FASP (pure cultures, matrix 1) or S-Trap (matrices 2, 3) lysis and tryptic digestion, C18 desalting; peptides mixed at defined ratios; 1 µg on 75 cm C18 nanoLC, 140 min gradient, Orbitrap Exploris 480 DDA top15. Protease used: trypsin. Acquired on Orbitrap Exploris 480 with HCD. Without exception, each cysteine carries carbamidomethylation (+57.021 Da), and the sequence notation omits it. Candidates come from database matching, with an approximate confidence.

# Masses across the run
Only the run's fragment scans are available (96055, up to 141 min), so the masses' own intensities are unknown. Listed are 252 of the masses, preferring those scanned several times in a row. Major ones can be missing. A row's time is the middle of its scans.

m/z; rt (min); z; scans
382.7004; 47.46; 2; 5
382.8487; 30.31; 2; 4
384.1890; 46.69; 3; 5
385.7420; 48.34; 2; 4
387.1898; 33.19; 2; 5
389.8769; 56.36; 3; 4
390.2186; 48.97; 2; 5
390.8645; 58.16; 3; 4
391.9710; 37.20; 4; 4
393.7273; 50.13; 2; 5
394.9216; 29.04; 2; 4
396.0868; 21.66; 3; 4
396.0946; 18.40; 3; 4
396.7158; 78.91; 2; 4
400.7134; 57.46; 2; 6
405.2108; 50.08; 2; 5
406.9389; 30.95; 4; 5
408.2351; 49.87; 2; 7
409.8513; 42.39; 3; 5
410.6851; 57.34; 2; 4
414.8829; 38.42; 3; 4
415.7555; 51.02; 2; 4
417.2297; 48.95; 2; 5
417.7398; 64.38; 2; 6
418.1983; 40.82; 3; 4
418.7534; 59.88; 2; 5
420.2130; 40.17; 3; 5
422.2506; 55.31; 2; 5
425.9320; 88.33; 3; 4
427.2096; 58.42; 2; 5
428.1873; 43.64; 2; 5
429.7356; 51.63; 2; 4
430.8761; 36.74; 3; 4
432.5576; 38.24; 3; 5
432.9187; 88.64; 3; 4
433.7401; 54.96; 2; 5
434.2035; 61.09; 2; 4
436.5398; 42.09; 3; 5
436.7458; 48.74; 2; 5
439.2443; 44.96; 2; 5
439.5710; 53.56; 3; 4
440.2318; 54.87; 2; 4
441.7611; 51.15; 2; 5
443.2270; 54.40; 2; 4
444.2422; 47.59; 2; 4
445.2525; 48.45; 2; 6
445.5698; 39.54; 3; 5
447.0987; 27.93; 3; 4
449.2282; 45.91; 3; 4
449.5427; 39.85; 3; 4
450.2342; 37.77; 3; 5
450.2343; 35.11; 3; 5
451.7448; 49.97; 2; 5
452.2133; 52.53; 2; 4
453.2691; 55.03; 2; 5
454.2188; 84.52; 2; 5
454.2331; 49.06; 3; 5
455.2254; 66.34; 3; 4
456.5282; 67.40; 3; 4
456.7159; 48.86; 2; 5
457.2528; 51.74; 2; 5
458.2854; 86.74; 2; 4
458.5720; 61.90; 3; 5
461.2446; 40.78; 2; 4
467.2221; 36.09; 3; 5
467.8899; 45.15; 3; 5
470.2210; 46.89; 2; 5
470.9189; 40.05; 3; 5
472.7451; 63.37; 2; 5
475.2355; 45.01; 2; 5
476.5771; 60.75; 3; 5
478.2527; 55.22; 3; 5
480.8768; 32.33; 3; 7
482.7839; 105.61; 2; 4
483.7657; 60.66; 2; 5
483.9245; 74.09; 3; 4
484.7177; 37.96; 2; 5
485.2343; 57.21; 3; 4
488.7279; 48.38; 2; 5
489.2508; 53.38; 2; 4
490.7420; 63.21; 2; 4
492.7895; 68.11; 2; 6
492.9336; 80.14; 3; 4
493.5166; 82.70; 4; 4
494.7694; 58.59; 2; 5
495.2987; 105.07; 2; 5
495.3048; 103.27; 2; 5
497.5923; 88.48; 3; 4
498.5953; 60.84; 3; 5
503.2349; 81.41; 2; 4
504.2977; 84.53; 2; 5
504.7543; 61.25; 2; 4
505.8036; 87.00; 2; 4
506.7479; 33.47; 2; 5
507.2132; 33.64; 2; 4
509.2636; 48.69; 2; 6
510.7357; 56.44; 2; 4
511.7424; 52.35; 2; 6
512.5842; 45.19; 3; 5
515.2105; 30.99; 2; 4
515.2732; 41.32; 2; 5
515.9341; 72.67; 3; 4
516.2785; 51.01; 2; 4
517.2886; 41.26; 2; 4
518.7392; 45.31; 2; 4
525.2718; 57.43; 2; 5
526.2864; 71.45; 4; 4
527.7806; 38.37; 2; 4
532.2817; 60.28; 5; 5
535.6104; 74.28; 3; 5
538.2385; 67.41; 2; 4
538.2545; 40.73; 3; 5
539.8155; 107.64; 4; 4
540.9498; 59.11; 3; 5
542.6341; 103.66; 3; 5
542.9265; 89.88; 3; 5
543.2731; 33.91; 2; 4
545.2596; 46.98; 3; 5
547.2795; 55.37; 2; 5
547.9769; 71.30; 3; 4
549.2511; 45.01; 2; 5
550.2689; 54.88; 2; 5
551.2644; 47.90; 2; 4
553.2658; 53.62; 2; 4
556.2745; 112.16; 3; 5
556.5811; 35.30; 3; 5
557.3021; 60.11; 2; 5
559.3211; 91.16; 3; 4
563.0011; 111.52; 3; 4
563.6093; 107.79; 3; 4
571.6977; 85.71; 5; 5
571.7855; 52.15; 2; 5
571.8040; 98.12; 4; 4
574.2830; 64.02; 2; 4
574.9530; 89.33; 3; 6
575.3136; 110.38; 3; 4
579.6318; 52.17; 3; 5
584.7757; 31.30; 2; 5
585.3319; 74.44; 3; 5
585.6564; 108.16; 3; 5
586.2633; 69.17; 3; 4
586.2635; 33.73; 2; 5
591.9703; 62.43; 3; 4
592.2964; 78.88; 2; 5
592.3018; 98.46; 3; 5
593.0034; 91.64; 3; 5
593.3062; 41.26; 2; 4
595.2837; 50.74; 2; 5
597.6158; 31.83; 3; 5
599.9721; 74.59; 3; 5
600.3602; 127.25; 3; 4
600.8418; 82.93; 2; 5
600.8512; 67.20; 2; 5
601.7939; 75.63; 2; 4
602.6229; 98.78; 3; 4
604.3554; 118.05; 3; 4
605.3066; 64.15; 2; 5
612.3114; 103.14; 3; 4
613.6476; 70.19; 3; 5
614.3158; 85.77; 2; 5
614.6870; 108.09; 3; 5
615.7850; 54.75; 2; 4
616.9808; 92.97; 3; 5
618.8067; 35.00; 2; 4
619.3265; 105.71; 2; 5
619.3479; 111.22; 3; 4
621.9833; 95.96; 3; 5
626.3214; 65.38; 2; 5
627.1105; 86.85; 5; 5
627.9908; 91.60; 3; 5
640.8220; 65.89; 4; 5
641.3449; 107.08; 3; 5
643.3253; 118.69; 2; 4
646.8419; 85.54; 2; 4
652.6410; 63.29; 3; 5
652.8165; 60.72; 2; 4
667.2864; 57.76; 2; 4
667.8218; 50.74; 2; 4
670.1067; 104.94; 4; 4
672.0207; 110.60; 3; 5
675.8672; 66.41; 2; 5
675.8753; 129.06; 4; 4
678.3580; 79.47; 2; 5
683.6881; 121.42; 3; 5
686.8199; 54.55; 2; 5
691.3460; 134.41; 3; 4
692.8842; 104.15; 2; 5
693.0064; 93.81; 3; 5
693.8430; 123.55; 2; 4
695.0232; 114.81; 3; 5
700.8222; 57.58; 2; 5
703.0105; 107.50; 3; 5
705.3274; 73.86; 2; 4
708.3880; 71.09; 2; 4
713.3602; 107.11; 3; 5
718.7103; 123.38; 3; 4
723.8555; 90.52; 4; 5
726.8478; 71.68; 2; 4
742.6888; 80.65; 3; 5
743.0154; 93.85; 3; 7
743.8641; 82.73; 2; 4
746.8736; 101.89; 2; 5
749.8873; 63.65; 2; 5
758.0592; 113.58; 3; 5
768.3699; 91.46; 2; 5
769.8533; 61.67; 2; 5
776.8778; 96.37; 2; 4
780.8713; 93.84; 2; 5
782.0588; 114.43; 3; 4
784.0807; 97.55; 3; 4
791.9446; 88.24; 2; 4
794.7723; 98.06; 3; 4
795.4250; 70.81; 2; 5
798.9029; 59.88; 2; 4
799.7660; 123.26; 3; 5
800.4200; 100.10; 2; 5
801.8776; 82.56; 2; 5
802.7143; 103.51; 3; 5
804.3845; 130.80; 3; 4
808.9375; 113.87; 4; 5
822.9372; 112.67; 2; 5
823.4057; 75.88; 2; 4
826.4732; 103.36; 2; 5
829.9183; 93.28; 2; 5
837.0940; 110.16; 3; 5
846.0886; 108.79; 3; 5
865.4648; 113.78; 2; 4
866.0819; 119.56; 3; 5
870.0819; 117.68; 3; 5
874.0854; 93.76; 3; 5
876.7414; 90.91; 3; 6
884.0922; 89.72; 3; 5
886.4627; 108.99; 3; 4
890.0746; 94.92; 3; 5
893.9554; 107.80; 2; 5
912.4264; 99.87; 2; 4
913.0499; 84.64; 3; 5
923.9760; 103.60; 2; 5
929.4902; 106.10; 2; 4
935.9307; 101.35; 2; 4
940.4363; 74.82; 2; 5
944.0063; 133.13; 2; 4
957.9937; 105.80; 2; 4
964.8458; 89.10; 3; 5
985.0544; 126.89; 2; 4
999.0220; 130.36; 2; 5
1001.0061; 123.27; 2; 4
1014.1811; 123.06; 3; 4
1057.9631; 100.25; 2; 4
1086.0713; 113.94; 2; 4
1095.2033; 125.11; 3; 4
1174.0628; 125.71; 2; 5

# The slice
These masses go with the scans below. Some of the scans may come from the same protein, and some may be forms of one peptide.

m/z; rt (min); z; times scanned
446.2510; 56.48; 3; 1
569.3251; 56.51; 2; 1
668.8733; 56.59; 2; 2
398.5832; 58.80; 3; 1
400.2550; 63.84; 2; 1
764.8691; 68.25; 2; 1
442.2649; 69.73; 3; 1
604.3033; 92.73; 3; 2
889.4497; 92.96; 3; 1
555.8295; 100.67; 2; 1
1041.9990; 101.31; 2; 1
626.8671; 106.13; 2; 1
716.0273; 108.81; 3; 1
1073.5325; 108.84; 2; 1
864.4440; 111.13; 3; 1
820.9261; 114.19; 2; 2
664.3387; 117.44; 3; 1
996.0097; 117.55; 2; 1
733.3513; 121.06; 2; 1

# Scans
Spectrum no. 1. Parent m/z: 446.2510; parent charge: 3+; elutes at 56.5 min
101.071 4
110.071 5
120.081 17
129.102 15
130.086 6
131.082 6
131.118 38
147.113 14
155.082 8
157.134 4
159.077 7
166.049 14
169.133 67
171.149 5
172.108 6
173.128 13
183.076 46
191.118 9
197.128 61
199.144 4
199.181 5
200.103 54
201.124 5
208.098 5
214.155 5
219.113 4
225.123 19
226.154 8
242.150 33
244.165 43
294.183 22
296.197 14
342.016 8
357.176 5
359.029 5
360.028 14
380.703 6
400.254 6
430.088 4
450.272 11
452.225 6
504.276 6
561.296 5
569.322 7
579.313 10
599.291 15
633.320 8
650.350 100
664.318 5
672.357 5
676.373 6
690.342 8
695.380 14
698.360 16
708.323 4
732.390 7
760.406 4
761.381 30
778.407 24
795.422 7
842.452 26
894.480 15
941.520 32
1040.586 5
Possible sequences:
  AQPVVFSAHGVPK - confident, 99%
Ion assignments: 101.071 immonium Q, 110.071 immonium H, 120.081 immonium F, 129.102 y1-H2O, 130.086 y1-NH3, 147.113 y1, 172.108 a2, 183.076 b2-NH3, 200.103 b2, 226.154 y2-H2O, 244.165 y2, 296.197 internal PVV, 400.254 y4, 569.322 y11²⁺, 695.380 y7, 842.452 y8, 941.520 y9, 1040.586 y10

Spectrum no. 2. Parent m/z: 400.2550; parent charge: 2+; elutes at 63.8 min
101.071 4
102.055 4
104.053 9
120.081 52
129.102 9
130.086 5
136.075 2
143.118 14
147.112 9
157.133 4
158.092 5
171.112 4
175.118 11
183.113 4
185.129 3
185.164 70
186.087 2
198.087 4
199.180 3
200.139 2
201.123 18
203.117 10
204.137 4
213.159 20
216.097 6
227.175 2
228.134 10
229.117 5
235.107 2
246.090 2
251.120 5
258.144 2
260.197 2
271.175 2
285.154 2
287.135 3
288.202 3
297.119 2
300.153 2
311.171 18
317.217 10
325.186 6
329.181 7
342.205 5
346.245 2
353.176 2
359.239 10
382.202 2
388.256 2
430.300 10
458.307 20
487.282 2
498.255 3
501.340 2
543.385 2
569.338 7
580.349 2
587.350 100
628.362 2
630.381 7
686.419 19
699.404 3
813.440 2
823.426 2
Possible sequences:
  LVEVALR - fairly confident, 95%
Ion assignments: 102.055 immonium E, 143.118 internal VA-CO, 157.133 internal AL-CO, 158.092 y1-NH3, 171.112 internal VA, 175.118 y1, 185.129 internal AL, 185.164 a2, 201.123 internal VE-CO, 213.159 b2, 229.117 internal VE, 271.175 y2-NH3, 288.202 y2, 300.153 internal EVA, 342.205 b3, 359.239 y3, 458.307 y4, 569.338 y5-H2O, 587.350 y5, 686.419 y6

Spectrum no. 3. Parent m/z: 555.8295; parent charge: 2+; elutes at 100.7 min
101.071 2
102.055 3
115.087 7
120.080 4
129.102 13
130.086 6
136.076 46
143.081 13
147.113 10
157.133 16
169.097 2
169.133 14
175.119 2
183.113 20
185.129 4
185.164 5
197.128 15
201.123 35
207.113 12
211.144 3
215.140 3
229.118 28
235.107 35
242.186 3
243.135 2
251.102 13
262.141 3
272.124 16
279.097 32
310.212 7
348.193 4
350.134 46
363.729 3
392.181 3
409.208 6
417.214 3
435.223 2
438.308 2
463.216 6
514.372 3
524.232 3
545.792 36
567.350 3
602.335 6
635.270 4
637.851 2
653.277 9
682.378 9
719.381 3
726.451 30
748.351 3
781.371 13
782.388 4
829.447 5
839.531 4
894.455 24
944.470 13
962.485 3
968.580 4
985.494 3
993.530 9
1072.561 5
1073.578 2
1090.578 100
Possible sequences: unassigned
Several fragments fit a peptide of similar m/z: LDYAIPVLKEDFDK/3 at m/z 555.96, with 147.113 y1, 229.118 b2, 262.141 y2, 392.181 b3, 409.208 y3, 463.216 b4, 524.232 y4, 653.277 y5, 781.371 y6, 894.455 y7, 993.530 y8, 1090.578 y9

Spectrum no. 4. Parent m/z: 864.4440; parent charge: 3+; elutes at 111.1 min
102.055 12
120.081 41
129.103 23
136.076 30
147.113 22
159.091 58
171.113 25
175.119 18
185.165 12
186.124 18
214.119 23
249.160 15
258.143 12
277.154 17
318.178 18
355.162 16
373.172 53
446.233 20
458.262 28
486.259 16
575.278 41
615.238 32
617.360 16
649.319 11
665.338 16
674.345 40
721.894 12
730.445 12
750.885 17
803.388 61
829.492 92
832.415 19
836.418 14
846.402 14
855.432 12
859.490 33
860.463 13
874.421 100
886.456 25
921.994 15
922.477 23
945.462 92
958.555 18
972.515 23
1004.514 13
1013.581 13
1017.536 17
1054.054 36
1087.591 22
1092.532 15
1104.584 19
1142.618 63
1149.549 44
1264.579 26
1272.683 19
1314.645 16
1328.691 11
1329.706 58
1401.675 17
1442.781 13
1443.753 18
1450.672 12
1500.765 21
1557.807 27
Possible sequences: unknown
Several fragments fit a peptide of similar m/z: LYVRPSLPSEWDGFAAEVEQGGGK/3 at m/z 864.77, with 147.113 y1, 277.154 b2, 318.178 y4, 446.233 y5, 575.278 y6, 674.345 y7, 803.388 y8, 829.492 b7, 874.421 y9, 945.462 y10, 1013.581 b9, 1092.532 y11, 1142.618 b10, 1149.549 y12, 1264.579 y13

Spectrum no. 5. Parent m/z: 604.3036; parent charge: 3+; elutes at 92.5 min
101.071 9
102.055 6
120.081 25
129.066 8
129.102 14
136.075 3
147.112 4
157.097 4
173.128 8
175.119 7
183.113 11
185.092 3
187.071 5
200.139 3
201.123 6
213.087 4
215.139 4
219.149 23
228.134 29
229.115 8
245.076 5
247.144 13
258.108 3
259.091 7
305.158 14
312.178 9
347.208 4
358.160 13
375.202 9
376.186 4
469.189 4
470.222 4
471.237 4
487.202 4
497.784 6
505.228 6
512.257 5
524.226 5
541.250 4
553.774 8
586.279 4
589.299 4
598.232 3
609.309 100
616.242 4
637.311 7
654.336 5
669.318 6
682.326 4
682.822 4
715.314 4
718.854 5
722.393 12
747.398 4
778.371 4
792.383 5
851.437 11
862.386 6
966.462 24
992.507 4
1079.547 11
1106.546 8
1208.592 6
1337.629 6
Possible sequences:
  GAVFVEELDEIPAEHR - confident, 99%
Ion assignments: 101.071 a2, 102.055 immonium E, 120.081 immonium F, 129.066 b2, 175.119 y1, 200.139 a3, 219.149 internal VF-CO, 228.134 b3, 245.076 internal DE, 247.144 internal VF, 259.091 internal EE, 305.158 y5²⁺, 312.178 y2, 347.208 a4, 358.160 internal VEE, 375.202 b4, 376.186 internal FVE, 487.202 internal EELD, 505.228 internal FVEE, 512.257 y4, 609.309 y5, 669.318 y11²⁺, 718.854 y12²⁺, 722.393 y6, 792.383 y13²⁺, 851.437 y7, 966.462 y8, 1079.547 y9, 1208.592 y10, 1337.629 y11
Apparently also in the isolation window: QQFHIPSVLGEAPDFTDQQKK/4 at m/z 604.05, with 147.112 y1, 541.250 b4, 654.336 b5, 747.398 y6, 1106.546 y9

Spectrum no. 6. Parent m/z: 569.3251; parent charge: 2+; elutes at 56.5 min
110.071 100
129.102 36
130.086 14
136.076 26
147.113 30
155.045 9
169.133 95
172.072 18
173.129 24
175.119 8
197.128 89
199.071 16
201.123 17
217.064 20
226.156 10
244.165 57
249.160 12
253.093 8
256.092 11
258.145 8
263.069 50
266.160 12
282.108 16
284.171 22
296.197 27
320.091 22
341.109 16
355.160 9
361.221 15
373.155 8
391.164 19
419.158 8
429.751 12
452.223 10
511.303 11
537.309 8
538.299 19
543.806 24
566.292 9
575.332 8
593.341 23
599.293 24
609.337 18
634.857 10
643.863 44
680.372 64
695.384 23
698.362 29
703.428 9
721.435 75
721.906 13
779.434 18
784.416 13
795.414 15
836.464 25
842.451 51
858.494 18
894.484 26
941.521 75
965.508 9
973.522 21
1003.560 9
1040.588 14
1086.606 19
Relative to scan 1, this peptide measures about 199.10 Da lighter. Recurring here: scan 1's y1, y2, y7, y8, y9 and y10.
Possible sequences:
  PVVFSAHGVPK - confident, 99%
Ion assignments: 110.071 immonium H, 129.102 y1-H2O, 130.086 y1-NH3, 147.113 y1, 169.133 a2, 197.128 b2, 226.156 y2-H2O, 244.165 y2, 296.197 b3, 537.309 y5, 695.384 y7, 795.414 b8, 842.451 y8, 894.484 b9, 941.521 y9, 973.522 b10-H2O, 1040.588 y10

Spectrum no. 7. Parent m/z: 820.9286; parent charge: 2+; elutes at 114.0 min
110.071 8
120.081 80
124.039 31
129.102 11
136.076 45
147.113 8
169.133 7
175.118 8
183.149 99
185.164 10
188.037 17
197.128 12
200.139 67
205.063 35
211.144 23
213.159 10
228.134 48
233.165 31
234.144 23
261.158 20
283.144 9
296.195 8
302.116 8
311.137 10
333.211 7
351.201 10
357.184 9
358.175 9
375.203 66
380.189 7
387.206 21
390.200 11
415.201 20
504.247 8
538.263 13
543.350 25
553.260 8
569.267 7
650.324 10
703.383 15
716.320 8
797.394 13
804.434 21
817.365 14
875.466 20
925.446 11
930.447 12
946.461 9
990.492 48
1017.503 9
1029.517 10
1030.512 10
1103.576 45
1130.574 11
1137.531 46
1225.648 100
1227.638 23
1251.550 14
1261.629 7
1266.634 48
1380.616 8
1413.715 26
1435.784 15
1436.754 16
Possible sequences:
  NLFYLDATCPLVSK - fairly confident, 90%
Ion assignments: 120.081 immonium F, 129.102 y1-H2O, 136.076 immonium Y, 147.113 y1, 183.149 internal PL-CO, 185.164 internal LV-CO, 200.139 a2, 211.144 internal PL, 213.159 internal LV, 228.134 b2, 234.144 y2, 283.144 internal FY-CO, 311.137 internal FY, 333.211 y3, 358.175 b3-NH3, 375.203 b3, 538.263 b4, 543.350 y5, 703.383 y6, 804.434 y7, 875.466 y8, 990.492 y9, 1103.576 y10, 1266.634 y11, 1413.715 y12
Apparently also in the isolation window: FLENPDQFADAFAR/2 at m/z 820.88, with 175.118 y1, 261.158 b2, 390.200 b3, 504.247 b4, 650.324 y6, 716.320 b6, 797.394 y7, 1137.531 y10, 1380.616 y12

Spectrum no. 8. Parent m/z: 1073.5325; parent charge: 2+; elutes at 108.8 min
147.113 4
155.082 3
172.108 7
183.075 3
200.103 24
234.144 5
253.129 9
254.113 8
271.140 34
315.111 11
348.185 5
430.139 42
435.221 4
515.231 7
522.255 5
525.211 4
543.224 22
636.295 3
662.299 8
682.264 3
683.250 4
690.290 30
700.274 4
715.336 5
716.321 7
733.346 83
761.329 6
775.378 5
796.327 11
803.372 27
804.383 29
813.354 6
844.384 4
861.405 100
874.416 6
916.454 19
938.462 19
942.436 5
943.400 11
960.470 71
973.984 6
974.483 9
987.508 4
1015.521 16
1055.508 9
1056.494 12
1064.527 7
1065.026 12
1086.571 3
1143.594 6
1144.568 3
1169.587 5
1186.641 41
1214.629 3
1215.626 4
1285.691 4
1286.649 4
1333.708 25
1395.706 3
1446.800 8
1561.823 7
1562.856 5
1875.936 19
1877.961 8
Possible sequences:
  QAAPGCDLFIIVGAPNSSNSK - confident, 99%
Ion assignments: 147.113 y1, 155.082 internal PG, 172.108 a2, 183.075 b2-NH3, 200.103 b2, 234.144 y2, 253.129 b3-H2O, 254.113 b3-NH3, 271.140 b3, 315.111 internal PGC, 348.185 y3, 430.139 internal PGCD, 435.221 y4, 522.255 y5, 543.224 internal PGCDL, 636.295 y6, 682.264 b7-H2O, 683.250 b7-NH3, 690.290 internal PGCDLF, 700.274 b7, 715.336 y7-H2O, 716.321 y7-NH3, 733.346 y7, 796.327 b8-NH3, 804.383 y8, 813.354 b8, 844.384 y9-NH3, 861.405 y9, 938.462 y18²⁺, 943.400 b9-NH3, 960.470 y10, 973.984 y19²⁺, 974.483 y19²⁺ isotope, 1055.508 b10-H2O, 1064.527 precursor-H2O²⁺, 1065.026 precursor-NH3²⁺, 1186.641 y12, 1333.708 y13, 1395.706 b14-H2O, 1446.800 y14, 1561.823 y15, 1875.936 y18

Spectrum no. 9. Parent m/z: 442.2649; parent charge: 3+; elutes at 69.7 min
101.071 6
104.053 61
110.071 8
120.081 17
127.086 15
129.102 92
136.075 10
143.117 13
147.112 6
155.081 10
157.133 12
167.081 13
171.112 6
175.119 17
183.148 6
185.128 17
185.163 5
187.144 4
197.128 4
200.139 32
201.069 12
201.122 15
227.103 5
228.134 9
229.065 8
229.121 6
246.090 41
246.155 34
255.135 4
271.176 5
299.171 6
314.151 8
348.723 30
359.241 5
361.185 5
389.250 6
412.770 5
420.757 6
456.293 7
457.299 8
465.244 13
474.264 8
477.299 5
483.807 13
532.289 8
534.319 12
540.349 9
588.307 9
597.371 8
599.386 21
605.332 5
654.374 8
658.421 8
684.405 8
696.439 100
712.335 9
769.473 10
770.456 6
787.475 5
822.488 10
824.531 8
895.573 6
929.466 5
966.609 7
Possible sequences:
  MNIAAKPPLTIR - confident, 99%
Ion assignments: 104.053 immonium M, 175.119 y1, 229.065 b2-NH3, 246.090 b2, 271.176 y2-NH3, 299.171 internal NIA, 348.723 y6²⁺, 389.250 y3, 412.770 y7²⁺, 483.807 y9²⁺, 540.349 y10²⁺, 597.371 y11²⁺, 599.386 y5, 696.439 y6, 824.531 y7, 895.573 y8, 966.609 y9

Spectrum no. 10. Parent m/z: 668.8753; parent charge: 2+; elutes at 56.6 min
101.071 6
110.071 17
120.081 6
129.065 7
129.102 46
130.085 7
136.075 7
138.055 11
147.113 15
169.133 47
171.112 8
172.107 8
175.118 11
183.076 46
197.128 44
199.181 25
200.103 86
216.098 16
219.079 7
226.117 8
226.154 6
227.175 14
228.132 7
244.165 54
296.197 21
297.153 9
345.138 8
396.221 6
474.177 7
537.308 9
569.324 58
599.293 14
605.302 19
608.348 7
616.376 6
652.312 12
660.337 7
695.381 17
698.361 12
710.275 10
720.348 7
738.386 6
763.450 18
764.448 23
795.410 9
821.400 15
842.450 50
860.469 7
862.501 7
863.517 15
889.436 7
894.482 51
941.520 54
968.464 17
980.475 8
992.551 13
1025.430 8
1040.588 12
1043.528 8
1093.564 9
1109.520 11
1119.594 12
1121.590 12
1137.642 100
Same neutral mass as scan 1, at another charge and at about the same time. Shared peaks include that scan's b2, y1, y2, y7, y8, y9, y10 and y11²⁺.
Possible sequences:
  AQPVVFSAHGVPK - confident, 99%
Ion assignments: 101.071 immonium Q, 110.071 immonium H, 120.081 immonium F, 129.102 y1-H2O, 130.085 y1-NH3, 147.113 y1, 169.133 internal PV-CO, 172.107 a2, 183.076 b2-NH3, 197.128 internal PV, 200.103 b2, 226.117 internal QP, 226.154 y2-H2O, 244.165 y2, 296.197 internal PVV, 297.153 b3, 396.221 b4, 537.308 y5, 569.324 y11²⁺, 608.348 y6, 695.381 y7, 842.450 y8, 941.520 y9, 1040.588 y10, 1093.564 b11, 1137.642 y11

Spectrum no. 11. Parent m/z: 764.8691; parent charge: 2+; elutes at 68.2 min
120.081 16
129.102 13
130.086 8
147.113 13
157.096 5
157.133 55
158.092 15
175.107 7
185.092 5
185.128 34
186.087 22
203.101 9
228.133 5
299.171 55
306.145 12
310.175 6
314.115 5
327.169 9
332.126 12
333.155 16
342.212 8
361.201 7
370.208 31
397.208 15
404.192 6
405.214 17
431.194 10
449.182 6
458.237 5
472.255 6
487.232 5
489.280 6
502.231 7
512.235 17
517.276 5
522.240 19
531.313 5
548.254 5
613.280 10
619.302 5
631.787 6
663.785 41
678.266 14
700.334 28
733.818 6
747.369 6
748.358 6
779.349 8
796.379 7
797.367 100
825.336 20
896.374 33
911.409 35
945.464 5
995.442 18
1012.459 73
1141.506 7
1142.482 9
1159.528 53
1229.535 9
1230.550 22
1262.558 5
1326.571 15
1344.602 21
Possible sequences: no reliable match

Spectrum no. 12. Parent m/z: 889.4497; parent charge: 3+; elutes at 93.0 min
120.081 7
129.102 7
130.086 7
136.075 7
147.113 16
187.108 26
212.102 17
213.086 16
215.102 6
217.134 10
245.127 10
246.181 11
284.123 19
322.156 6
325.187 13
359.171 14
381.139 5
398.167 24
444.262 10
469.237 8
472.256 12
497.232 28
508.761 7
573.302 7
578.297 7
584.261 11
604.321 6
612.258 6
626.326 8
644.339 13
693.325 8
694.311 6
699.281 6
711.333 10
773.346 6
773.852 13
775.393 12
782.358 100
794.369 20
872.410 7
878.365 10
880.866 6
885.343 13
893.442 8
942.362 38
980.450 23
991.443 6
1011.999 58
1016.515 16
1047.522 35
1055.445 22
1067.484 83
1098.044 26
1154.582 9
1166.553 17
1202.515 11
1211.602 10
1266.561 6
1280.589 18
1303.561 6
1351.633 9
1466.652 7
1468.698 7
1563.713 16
Possible sequences:
  FPNLTAPAADSICYATTNRQEVVK - fairly confident, 90%
Ion assignments: 120.081 immonium F, 129.102 y1-H2O, 130.086 y1-NH3, 136.075 immonium Y, 147.113 y1, 217.134 a2, 245.127 b2, 246.181 y2, 325.187 internal PNL, 359.171 b3, 444.262 a4, 472.256 b4, 573.302 b5, 626.326 b6-H2O, 644.339 b6, 1011.999 y18²⁺, 1047.522 y19²⁺, 1098.044 y20²⁺, 1154.582 y21²⁺, 1211.602 y22²⁺
Apparently also in the isolation window: DVPDANVSWTDSNMVK/2 at m/z 889.40, with 215.102 b2, 578.297 y5, 612.258 b6, 693.325 y6, 711.333 b7, 794.369 y7, 980.450 y8, 1067.484 y9, 1166.553 y10, 1280.589 y11, 1351.633 y12, 1466.652 y13, 1563.713 y14

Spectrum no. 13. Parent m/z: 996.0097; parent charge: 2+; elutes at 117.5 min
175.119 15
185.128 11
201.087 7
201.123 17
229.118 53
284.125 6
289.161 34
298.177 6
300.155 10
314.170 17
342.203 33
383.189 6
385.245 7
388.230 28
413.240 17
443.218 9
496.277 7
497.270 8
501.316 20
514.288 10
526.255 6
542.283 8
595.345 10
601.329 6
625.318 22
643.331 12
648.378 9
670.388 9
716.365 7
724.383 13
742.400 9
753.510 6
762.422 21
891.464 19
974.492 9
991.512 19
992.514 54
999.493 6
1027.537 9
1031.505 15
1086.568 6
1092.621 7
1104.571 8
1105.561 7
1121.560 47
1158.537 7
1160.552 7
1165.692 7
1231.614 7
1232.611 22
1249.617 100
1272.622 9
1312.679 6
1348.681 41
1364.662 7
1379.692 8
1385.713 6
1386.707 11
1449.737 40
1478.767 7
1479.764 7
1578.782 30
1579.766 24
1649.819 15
Possible sequences:
  VELAETVQETENFLVNR - confident, 99%
Ion assignments: 175.119 y1, 185.128 internal LA, 201.087 internal AE, 201.123 a2, 229.118 b2, 289.161 y2, 314.170 internal ELA, 342.203 b3, 385.245 a4, 388.230 y3, 413.240 b4, 501.316 y4, 514.288 a5, 542.283 b5, 625.318 y10²⁺, 643.331 b6, 648.378 y5, 716.365 y12-H2O²⁺, 724.383 b7-H2O, 742.400 b7, 762.422 y6, 891.464 y7, 974.492 y8-H2O, 992.514 y8, 999.493 b9, 1121.560 y9, 1231.614 y10-H2O, 1232.611 y10-NH3, 1249.617 y10, 1348.681 y11, 1449.737 y12, 1578.782 y13, 1649.819 y14

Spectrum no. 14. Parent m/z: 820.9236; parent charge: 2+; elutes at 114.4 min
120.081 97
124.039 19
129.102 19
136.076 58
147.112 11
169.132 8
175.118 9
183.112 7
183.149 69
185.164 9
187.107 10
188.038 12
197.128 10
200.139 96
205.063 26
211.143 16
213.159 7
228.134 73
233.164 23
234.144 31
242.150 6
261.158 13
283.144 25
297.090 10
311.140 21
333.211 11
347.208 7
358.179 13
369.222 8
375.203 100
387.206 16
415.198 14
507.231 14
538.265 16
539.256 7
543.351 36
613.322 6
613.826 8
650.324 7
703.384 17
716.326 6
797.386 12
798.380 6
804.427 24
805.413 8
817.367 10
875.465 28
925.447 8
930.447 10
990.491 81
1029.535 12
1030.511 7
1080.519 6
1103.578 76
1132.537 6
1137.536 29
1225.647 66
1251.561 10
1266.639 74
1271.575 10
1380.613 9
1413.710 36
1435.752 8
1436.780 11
The same precursor as scan 7 and at about the same time. The peaks in common include that scan's y5, y6, y7, y8, y9, y10, y11 and y12.
Possible sequences:
  NLFYLDATCPLVSK - confident, 99%
Ion assignments: 120.081 immonium F, 129.102 y1-H2O, 136.076 immonium Y, 147.112 y1, 183.149 internal PL-CO, 185.164 internal LV-CO, 187.107 internal VS, 200.139 a2, 211.143 internal PL, 213.159 internal LV, 228.134 b2, 233.164 internal LF-CO, 234.144 y2, 261.158 internal LF, 283.144 internal FY-CO, 311.140 internal FY, 333.211 y3, 347.208 a3, 358.179 b3-NH3, 375.203 b3, 538.265 b4, 543.351 y5, 703.384 y6, 804.427 y7, 875.465 y8, 990.491 y9, 1103.578 y10, 1266.639 y11, 1413.710 y12
Apparently also in the isolation window: GM(+15.99)PIPVVITYYQDK/2 at m/z 820.42, with 205.063 b2, 415.198 b4, 716.326 y5, 817.367 y6, 1225.647 y10

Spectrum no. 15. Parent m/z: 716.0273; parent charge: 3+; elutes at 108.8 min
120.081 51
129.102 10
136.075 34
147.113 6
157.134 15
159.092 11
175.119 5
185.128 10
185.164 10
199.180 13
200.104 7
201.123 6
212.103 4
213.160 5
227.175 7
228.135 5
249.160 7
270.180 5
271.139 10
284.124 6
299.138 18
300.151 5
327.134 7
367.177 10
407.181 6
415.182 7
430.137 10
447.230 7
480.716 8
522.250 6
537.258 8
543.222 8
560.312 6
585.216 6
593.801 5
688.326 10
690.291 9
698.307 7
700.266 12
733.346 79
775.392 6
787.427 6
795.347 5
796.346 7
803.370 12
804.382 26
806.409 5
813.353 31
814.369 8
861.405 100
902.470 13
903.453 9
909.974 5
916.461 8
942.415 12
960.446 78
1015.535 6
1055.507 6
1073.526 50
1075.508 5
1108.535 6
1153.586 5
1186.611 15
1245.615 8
The same neutral mass as scan 8, at another charge and at about the same time. Shared peaks include scan 8's b3, b7, b8, y1, y5, y7, y8 and y9.
Possible sequences:
  QAAPGCDLFIIVGAPNSSNSK - confident, 99%
Ion assignments: 120.081 immonium F, 129.102 y1-H2O, 147.113 y1, 185.164 internal IV-CO, 199.180 internal II-CO, 200.104 b2, 212.103 internal PN, 213.160 internal IV, 227.175 internal II, 228.135 internal VGA, 270.180 internal IVG, 271.139 b3, 367.177 y7²⁺, 430.137 internal PGCD, 522.250 y5, 543.222 internal PGCDL, 690.291 internal PGCDLF, 700.266 b7, 733.346 y7, 795.347 b8-H2O, 804.382 y8, 813.353 b8, 861.405 y9, 942.415 b9-H2O, 1055.507 b10-H2O, 1073.526 precursor²⁺
Apparently also in the isolation window: ALDDIDNLLTGNR/2 at m/z 715.37, with 175.119 y1, 185.128 b2, 415.182 b4, 447.230 y4, 560.312 y5, 902.470 y8

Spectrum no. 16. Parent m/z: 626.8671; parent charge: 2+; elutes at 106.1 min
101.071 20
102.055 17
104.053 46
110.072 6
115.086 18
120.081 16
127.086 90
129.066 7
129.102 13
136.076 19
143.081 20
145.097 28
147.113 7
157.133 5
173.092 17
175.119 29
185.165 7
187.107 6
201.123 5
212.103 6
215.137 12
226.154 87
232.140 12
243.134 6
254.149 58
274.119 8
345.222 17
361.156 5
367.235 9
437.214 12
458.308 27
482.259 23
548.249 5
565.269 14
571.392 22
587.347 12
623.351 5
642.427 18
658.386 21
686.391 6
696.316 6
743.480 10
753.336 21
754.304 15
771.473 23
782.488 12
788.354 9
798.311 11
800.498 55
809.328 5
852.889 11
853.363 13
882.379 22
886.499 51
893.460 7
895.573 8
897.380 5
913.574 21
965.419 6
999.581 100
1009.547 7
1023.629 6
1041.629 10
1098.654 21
Possible sequences:
  LVPGDLADALLR - leaning, 80%
Ion assignments: 175.119 y1, 185.165 a2, 367.235 b4, 482.259 b5, 587.347 y5, 658.386 y6, 771.473 y7, 886.499 y8
Apparently also in the isolation window: AAMSYANQQLGTAILLGR/3 at m/z 626.67, with 143.081 b2, 232.140 y2, 345.222 y3, 361.156 b4, 458.308 y4, 571.392 y5, 642.427 y6, 743.480 y7, 800.498 y8, 965.419 b9

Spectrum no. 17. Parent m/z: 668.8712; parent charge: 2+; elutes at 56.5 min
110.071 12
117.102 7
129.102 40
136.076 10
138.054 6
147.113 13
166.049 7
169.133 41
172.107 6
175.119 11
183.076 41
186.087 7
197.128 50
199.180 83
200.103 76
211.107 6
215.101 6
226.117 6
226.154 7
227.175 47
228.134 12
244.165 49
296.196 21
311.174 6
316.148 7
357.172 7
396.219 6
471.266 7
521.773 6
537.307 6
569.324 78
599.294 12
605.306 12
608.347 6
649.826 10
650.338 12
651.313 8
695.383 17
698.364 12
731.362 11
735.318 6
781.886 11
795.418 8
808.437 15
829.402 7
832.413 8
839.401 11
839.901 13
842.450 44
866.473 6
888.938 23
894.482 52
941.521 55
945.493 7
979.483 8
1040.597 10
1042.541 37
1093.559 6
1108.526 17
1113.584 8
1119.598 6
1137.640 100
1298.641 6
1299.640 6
Same neutral mass as scan 1, in a different charge state and at about the same time. The peaks in common include scan 1's b2, y1, y2, y7, y8, y9, y10 and y11²⁺.
Possible sequences:
  AQPVVFSAHGVPK - confident, 99%
Ion assignments: 110.071 immonium H, 129.102 y1-H2O, 147.113 y1, 169.133 internal PV-CO, 172.107 a2, 183.076 b2-NH3, 197.128 internal PV, 200.103 b2, 226.117 internal QP, 226.154 y2-H2O, 244.165 y2, 296.196 internal PVV, 396.219 b4, 471.266 y9²⁺, 569.324 y11²⁺, 608.347 y6, 695.383 y7, 842.450 y8, 941.521 y9, 1040.597 y10, 1137.640 y11

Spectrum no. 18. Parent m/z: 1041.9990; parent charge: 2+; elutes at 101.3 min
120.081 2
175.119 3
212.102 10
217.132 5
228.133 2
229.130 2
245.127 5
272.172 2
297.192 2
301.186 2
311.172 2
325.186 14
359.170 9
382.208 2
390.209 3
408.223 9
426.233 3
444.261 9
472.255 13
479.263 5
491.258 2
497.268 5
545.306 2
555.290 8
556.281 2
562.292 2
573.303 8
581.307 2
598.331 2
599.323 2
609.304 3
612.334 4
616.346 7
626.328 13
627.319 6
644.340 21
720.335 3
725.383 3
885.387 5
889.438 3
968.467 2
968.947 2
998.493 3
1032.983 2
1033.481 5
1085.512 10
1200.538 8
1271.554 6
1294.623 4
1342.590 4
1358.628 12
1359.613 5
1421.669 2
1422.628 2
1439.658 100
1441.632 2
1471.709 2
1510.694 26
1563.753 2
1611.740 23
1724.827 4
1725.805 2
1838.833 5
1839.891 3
Relative to scan 12, the neutral mass is about 583.34 Da lighter. Shared peaks include scan 12's b2, b3, b4, b5 and b6. Shifted by that mass, divided by the ion's charge: scan 12's y18²⁺ to 720.335 (y13²⁺ here).
Possible sequences:
  FPNLTAPAADSICYATTNR - confident, 99%
Ion assignments: 120.081 immonium F, 175.119 y1, 212.102 internal PN, 217.132 a2, 228.133 internal NL, 245.127 b2, 311.172 internal APAA, 325.186 internal PNL, 359.170 b3, 390.209 y3, 426.233 internal PNLT, 444.261 a4, 472.255 b4, 491.258 y4, 497.268 internal PNLTA, 545.306 a5, 555.290 b5-H2O, 556.281 b5-NH3, 562.292 y5, 573.303 b5, 616.346 a6, 626.328 b6-H2O, 627.319 b6-NH3, 644.340 b6, 720.335 y13²⁺, 885.387 y7, 968.467 y18²⁺, 998.493 b10, 1032.983 precursor-H2O²⁺, 1033.481 precursor-NH3²⁺, 1085.512 b11, 1200.538 y10, 1271.554 y11, 1342.590 y12, 1358.628 b13, 1422.628 y13-NH3, 1439.658 y13, 1510.694 y14, 1611.740 y15, 1724.827 y16

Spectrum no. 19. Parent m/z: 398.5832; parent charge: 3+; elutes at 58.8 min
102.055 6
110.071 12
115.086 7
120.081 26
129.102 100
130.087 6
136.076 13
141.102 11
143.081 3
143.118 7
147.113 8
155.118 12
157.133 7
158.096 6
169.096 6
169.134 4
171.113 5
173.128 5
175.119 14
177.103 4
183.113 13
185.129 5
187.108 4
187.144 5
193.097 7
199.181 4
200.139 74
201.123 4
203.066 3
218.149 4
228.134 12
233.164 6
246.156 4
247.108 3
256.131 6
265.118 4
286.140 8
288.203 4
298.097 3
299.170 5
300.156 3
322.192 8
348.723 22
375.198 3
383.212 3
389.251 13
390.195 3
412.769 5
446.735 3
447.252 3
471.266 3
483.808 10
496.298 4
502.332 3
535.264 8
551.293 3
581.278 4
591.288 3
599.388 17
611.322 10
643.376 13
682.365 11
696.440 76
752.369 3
Compared with scan 9, this peptide measures about 131.05 Da lighter. The peaks in common include scan 9's y1, y3, y5, y6, y6²⁺, y7²⁺ and y9²⁺.
Possible sequences:
  NIAAKPPLTIR - confident, 99%
Ion assignments: 175.119 y1, 200.139 a2, 228.134 b2, 288.203 y2, 299.170 b3, 348.723 y6²⁺, 389.251 y3, 412.769 y7²⁺, 483.808 y9²⁺, 502.332 y4, 599.388 y5, 696.440 y6

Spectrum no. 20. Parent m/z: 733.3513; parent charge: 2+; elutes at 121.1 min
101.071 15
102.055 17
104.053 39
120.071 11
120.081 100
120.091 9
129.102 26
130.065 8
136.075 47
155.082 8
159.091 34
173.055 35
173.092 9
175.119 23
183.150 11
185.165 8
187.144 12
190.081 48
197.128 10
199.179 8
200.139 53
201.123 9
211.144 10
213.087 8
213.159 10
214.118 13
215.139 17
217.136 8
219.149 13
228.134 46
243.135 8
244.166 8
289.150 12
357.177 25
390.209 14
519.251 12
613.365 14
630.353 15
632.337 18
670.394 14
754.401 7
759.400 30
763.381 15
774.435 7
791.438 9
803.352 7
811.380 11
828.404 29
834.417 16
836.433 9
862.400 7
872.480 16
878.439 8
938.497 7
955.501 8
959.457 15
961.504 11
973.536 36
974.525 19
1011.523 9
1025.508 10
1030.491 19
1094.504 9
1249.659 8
Possible sequences:
  NIELTAADMAFVNG - confident, 99%
Ion assignments: 102.055 immonium E, 104.053 immonium M, 120.081 immonium F, 173.055 y2-NH3, 190.081 y2, 200.139 a2, 228.134 b2, 289.150 y3, 357.177 b3, 811.380 b8-NH3, 828.404 b8, 959.457 b9, 1030.491 b10

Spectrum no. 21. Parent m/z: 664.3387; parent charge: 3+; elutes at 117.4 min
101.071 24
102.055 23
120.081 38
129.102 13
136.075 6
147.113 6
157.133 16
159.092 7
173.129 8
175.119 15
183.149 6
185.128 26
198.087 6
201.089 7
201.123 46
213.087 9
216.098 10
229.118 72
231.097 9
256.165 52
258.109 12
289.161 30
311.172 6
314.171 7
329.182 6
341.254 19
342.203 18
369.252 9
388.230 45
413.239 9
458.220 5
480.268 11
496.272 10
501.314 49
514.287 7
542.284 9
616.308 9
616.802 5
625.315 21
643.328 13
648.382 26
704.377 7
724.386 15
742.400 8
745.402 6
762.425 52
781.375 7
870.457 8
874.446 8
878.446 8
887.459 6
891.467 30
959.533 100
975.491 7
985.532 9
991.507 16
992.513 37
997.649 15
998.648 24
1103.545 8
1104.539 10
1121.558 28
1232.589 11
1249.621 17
Same neutral mass as scan 13, at another charge and at about the same time. The peaks in common include scan 13's y4, y5, y6, y7, y8, y9, y10 and y10²⁺.
Possible sequences:
  VELAETVQETENFLVNR - confident, 99%
Ion assignments: 101.071 immonium Q, 102.055 immonium E, 120.081 immonium F, 157.133 internal LA-CO, 175.119 y1, 185.128 internal LA, 201.089 internal AE, 201.123 a2, 213.087 internal ET-H2O, 229.118 b2, 231.097 internal ET, 258.109 internal QE, 289.161 y2, 311.172 internal TVQ-H2O, 314.171 internal ELA, 329.182 internal TVQ, 342.203 b3, 388.230 y3, 413.239 b4, 458.220 internal ETVQ, 501.314 y4, 514.287 a5, 542.284 b5, 616.308 y10-H2O²⁺, 616.802 y10-NH3²⁺, 625.315 y10²⁺, 643.328 b6, 648.382 y5, 724.386 b7-H2O, 742.400 b7, 745.402 y6-NH3, 762.425 y6, 781.375 y13-NH3²⁺, 870.457 b8, 874.446 y7-NH3, 891.467 y7, 975.491 y8-NH3, 992.513 y8, 1103.545 y9-H2O, 1104.539 y9-NH3, 1121.558 y9, 1232.589 y10-NH3, 1249.621 y10

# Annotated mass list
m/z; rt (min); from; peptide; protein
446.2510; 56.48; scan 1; AQPVVFSAHGVPK; ispH
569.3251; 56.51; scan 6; PVVFSAHGVPK; ispH
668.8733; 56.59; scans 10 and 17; AQPVVFSAHGVPK; ispH
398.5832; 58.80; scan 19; NIAAKPPLTIR; ispH
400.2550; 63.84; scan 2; LVEVALR; ispH
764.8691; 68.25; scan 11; no label; -
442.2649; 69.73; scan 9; MNIAAKPPLTIR; ispH
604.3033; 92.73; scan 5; GAVFVEELDEIPAEHR; ispH
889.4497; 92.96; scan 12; FPNLTAPAADSICYATTNRQEVVK; ispH
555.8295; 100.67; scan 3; no label; -
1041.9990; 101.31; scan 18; FPNLTAPAADSICYATTNR; ispH
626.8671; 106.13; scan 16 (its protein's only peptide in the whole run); LVPGDLADALLR (uncertain); Uncharacterized protein (A0A2K3DMQ3), if the peptide is right (rests on one peptide)
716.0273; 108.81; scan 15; QAAPGCDLFIIVGAPNSSNSK; ispH
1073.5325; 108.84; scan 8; QAAPGCDLFIIVGAPNSSNSK; ispH
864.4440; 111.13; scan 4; no label; -
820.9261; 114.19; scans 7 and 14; NLFYLDATCPLVSK; ispH
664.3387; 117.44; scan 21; VELAETVQETENFLVNR; ispH
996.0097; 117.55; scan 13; VELAETVQETENFLVNR; ispH
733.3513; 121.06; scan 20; NIELTAADMAFVNG; ispH

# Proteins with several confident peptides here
- Scans 1, 2, 5, 6, 7, 8, 9, 10, 12, 13, 14, 15, 17, 18, 19, 20 and 21: 12 peptides of 4-hydroxy-3-methylbut-2-enyl diphosphate reductase (ispH, Q1MKH8, Rhizobium johnstonii). These scans cover residues 1-12, 61-89, 99-112, 194-238, 240-246, 300-316 and 320-333 of its 333 residues.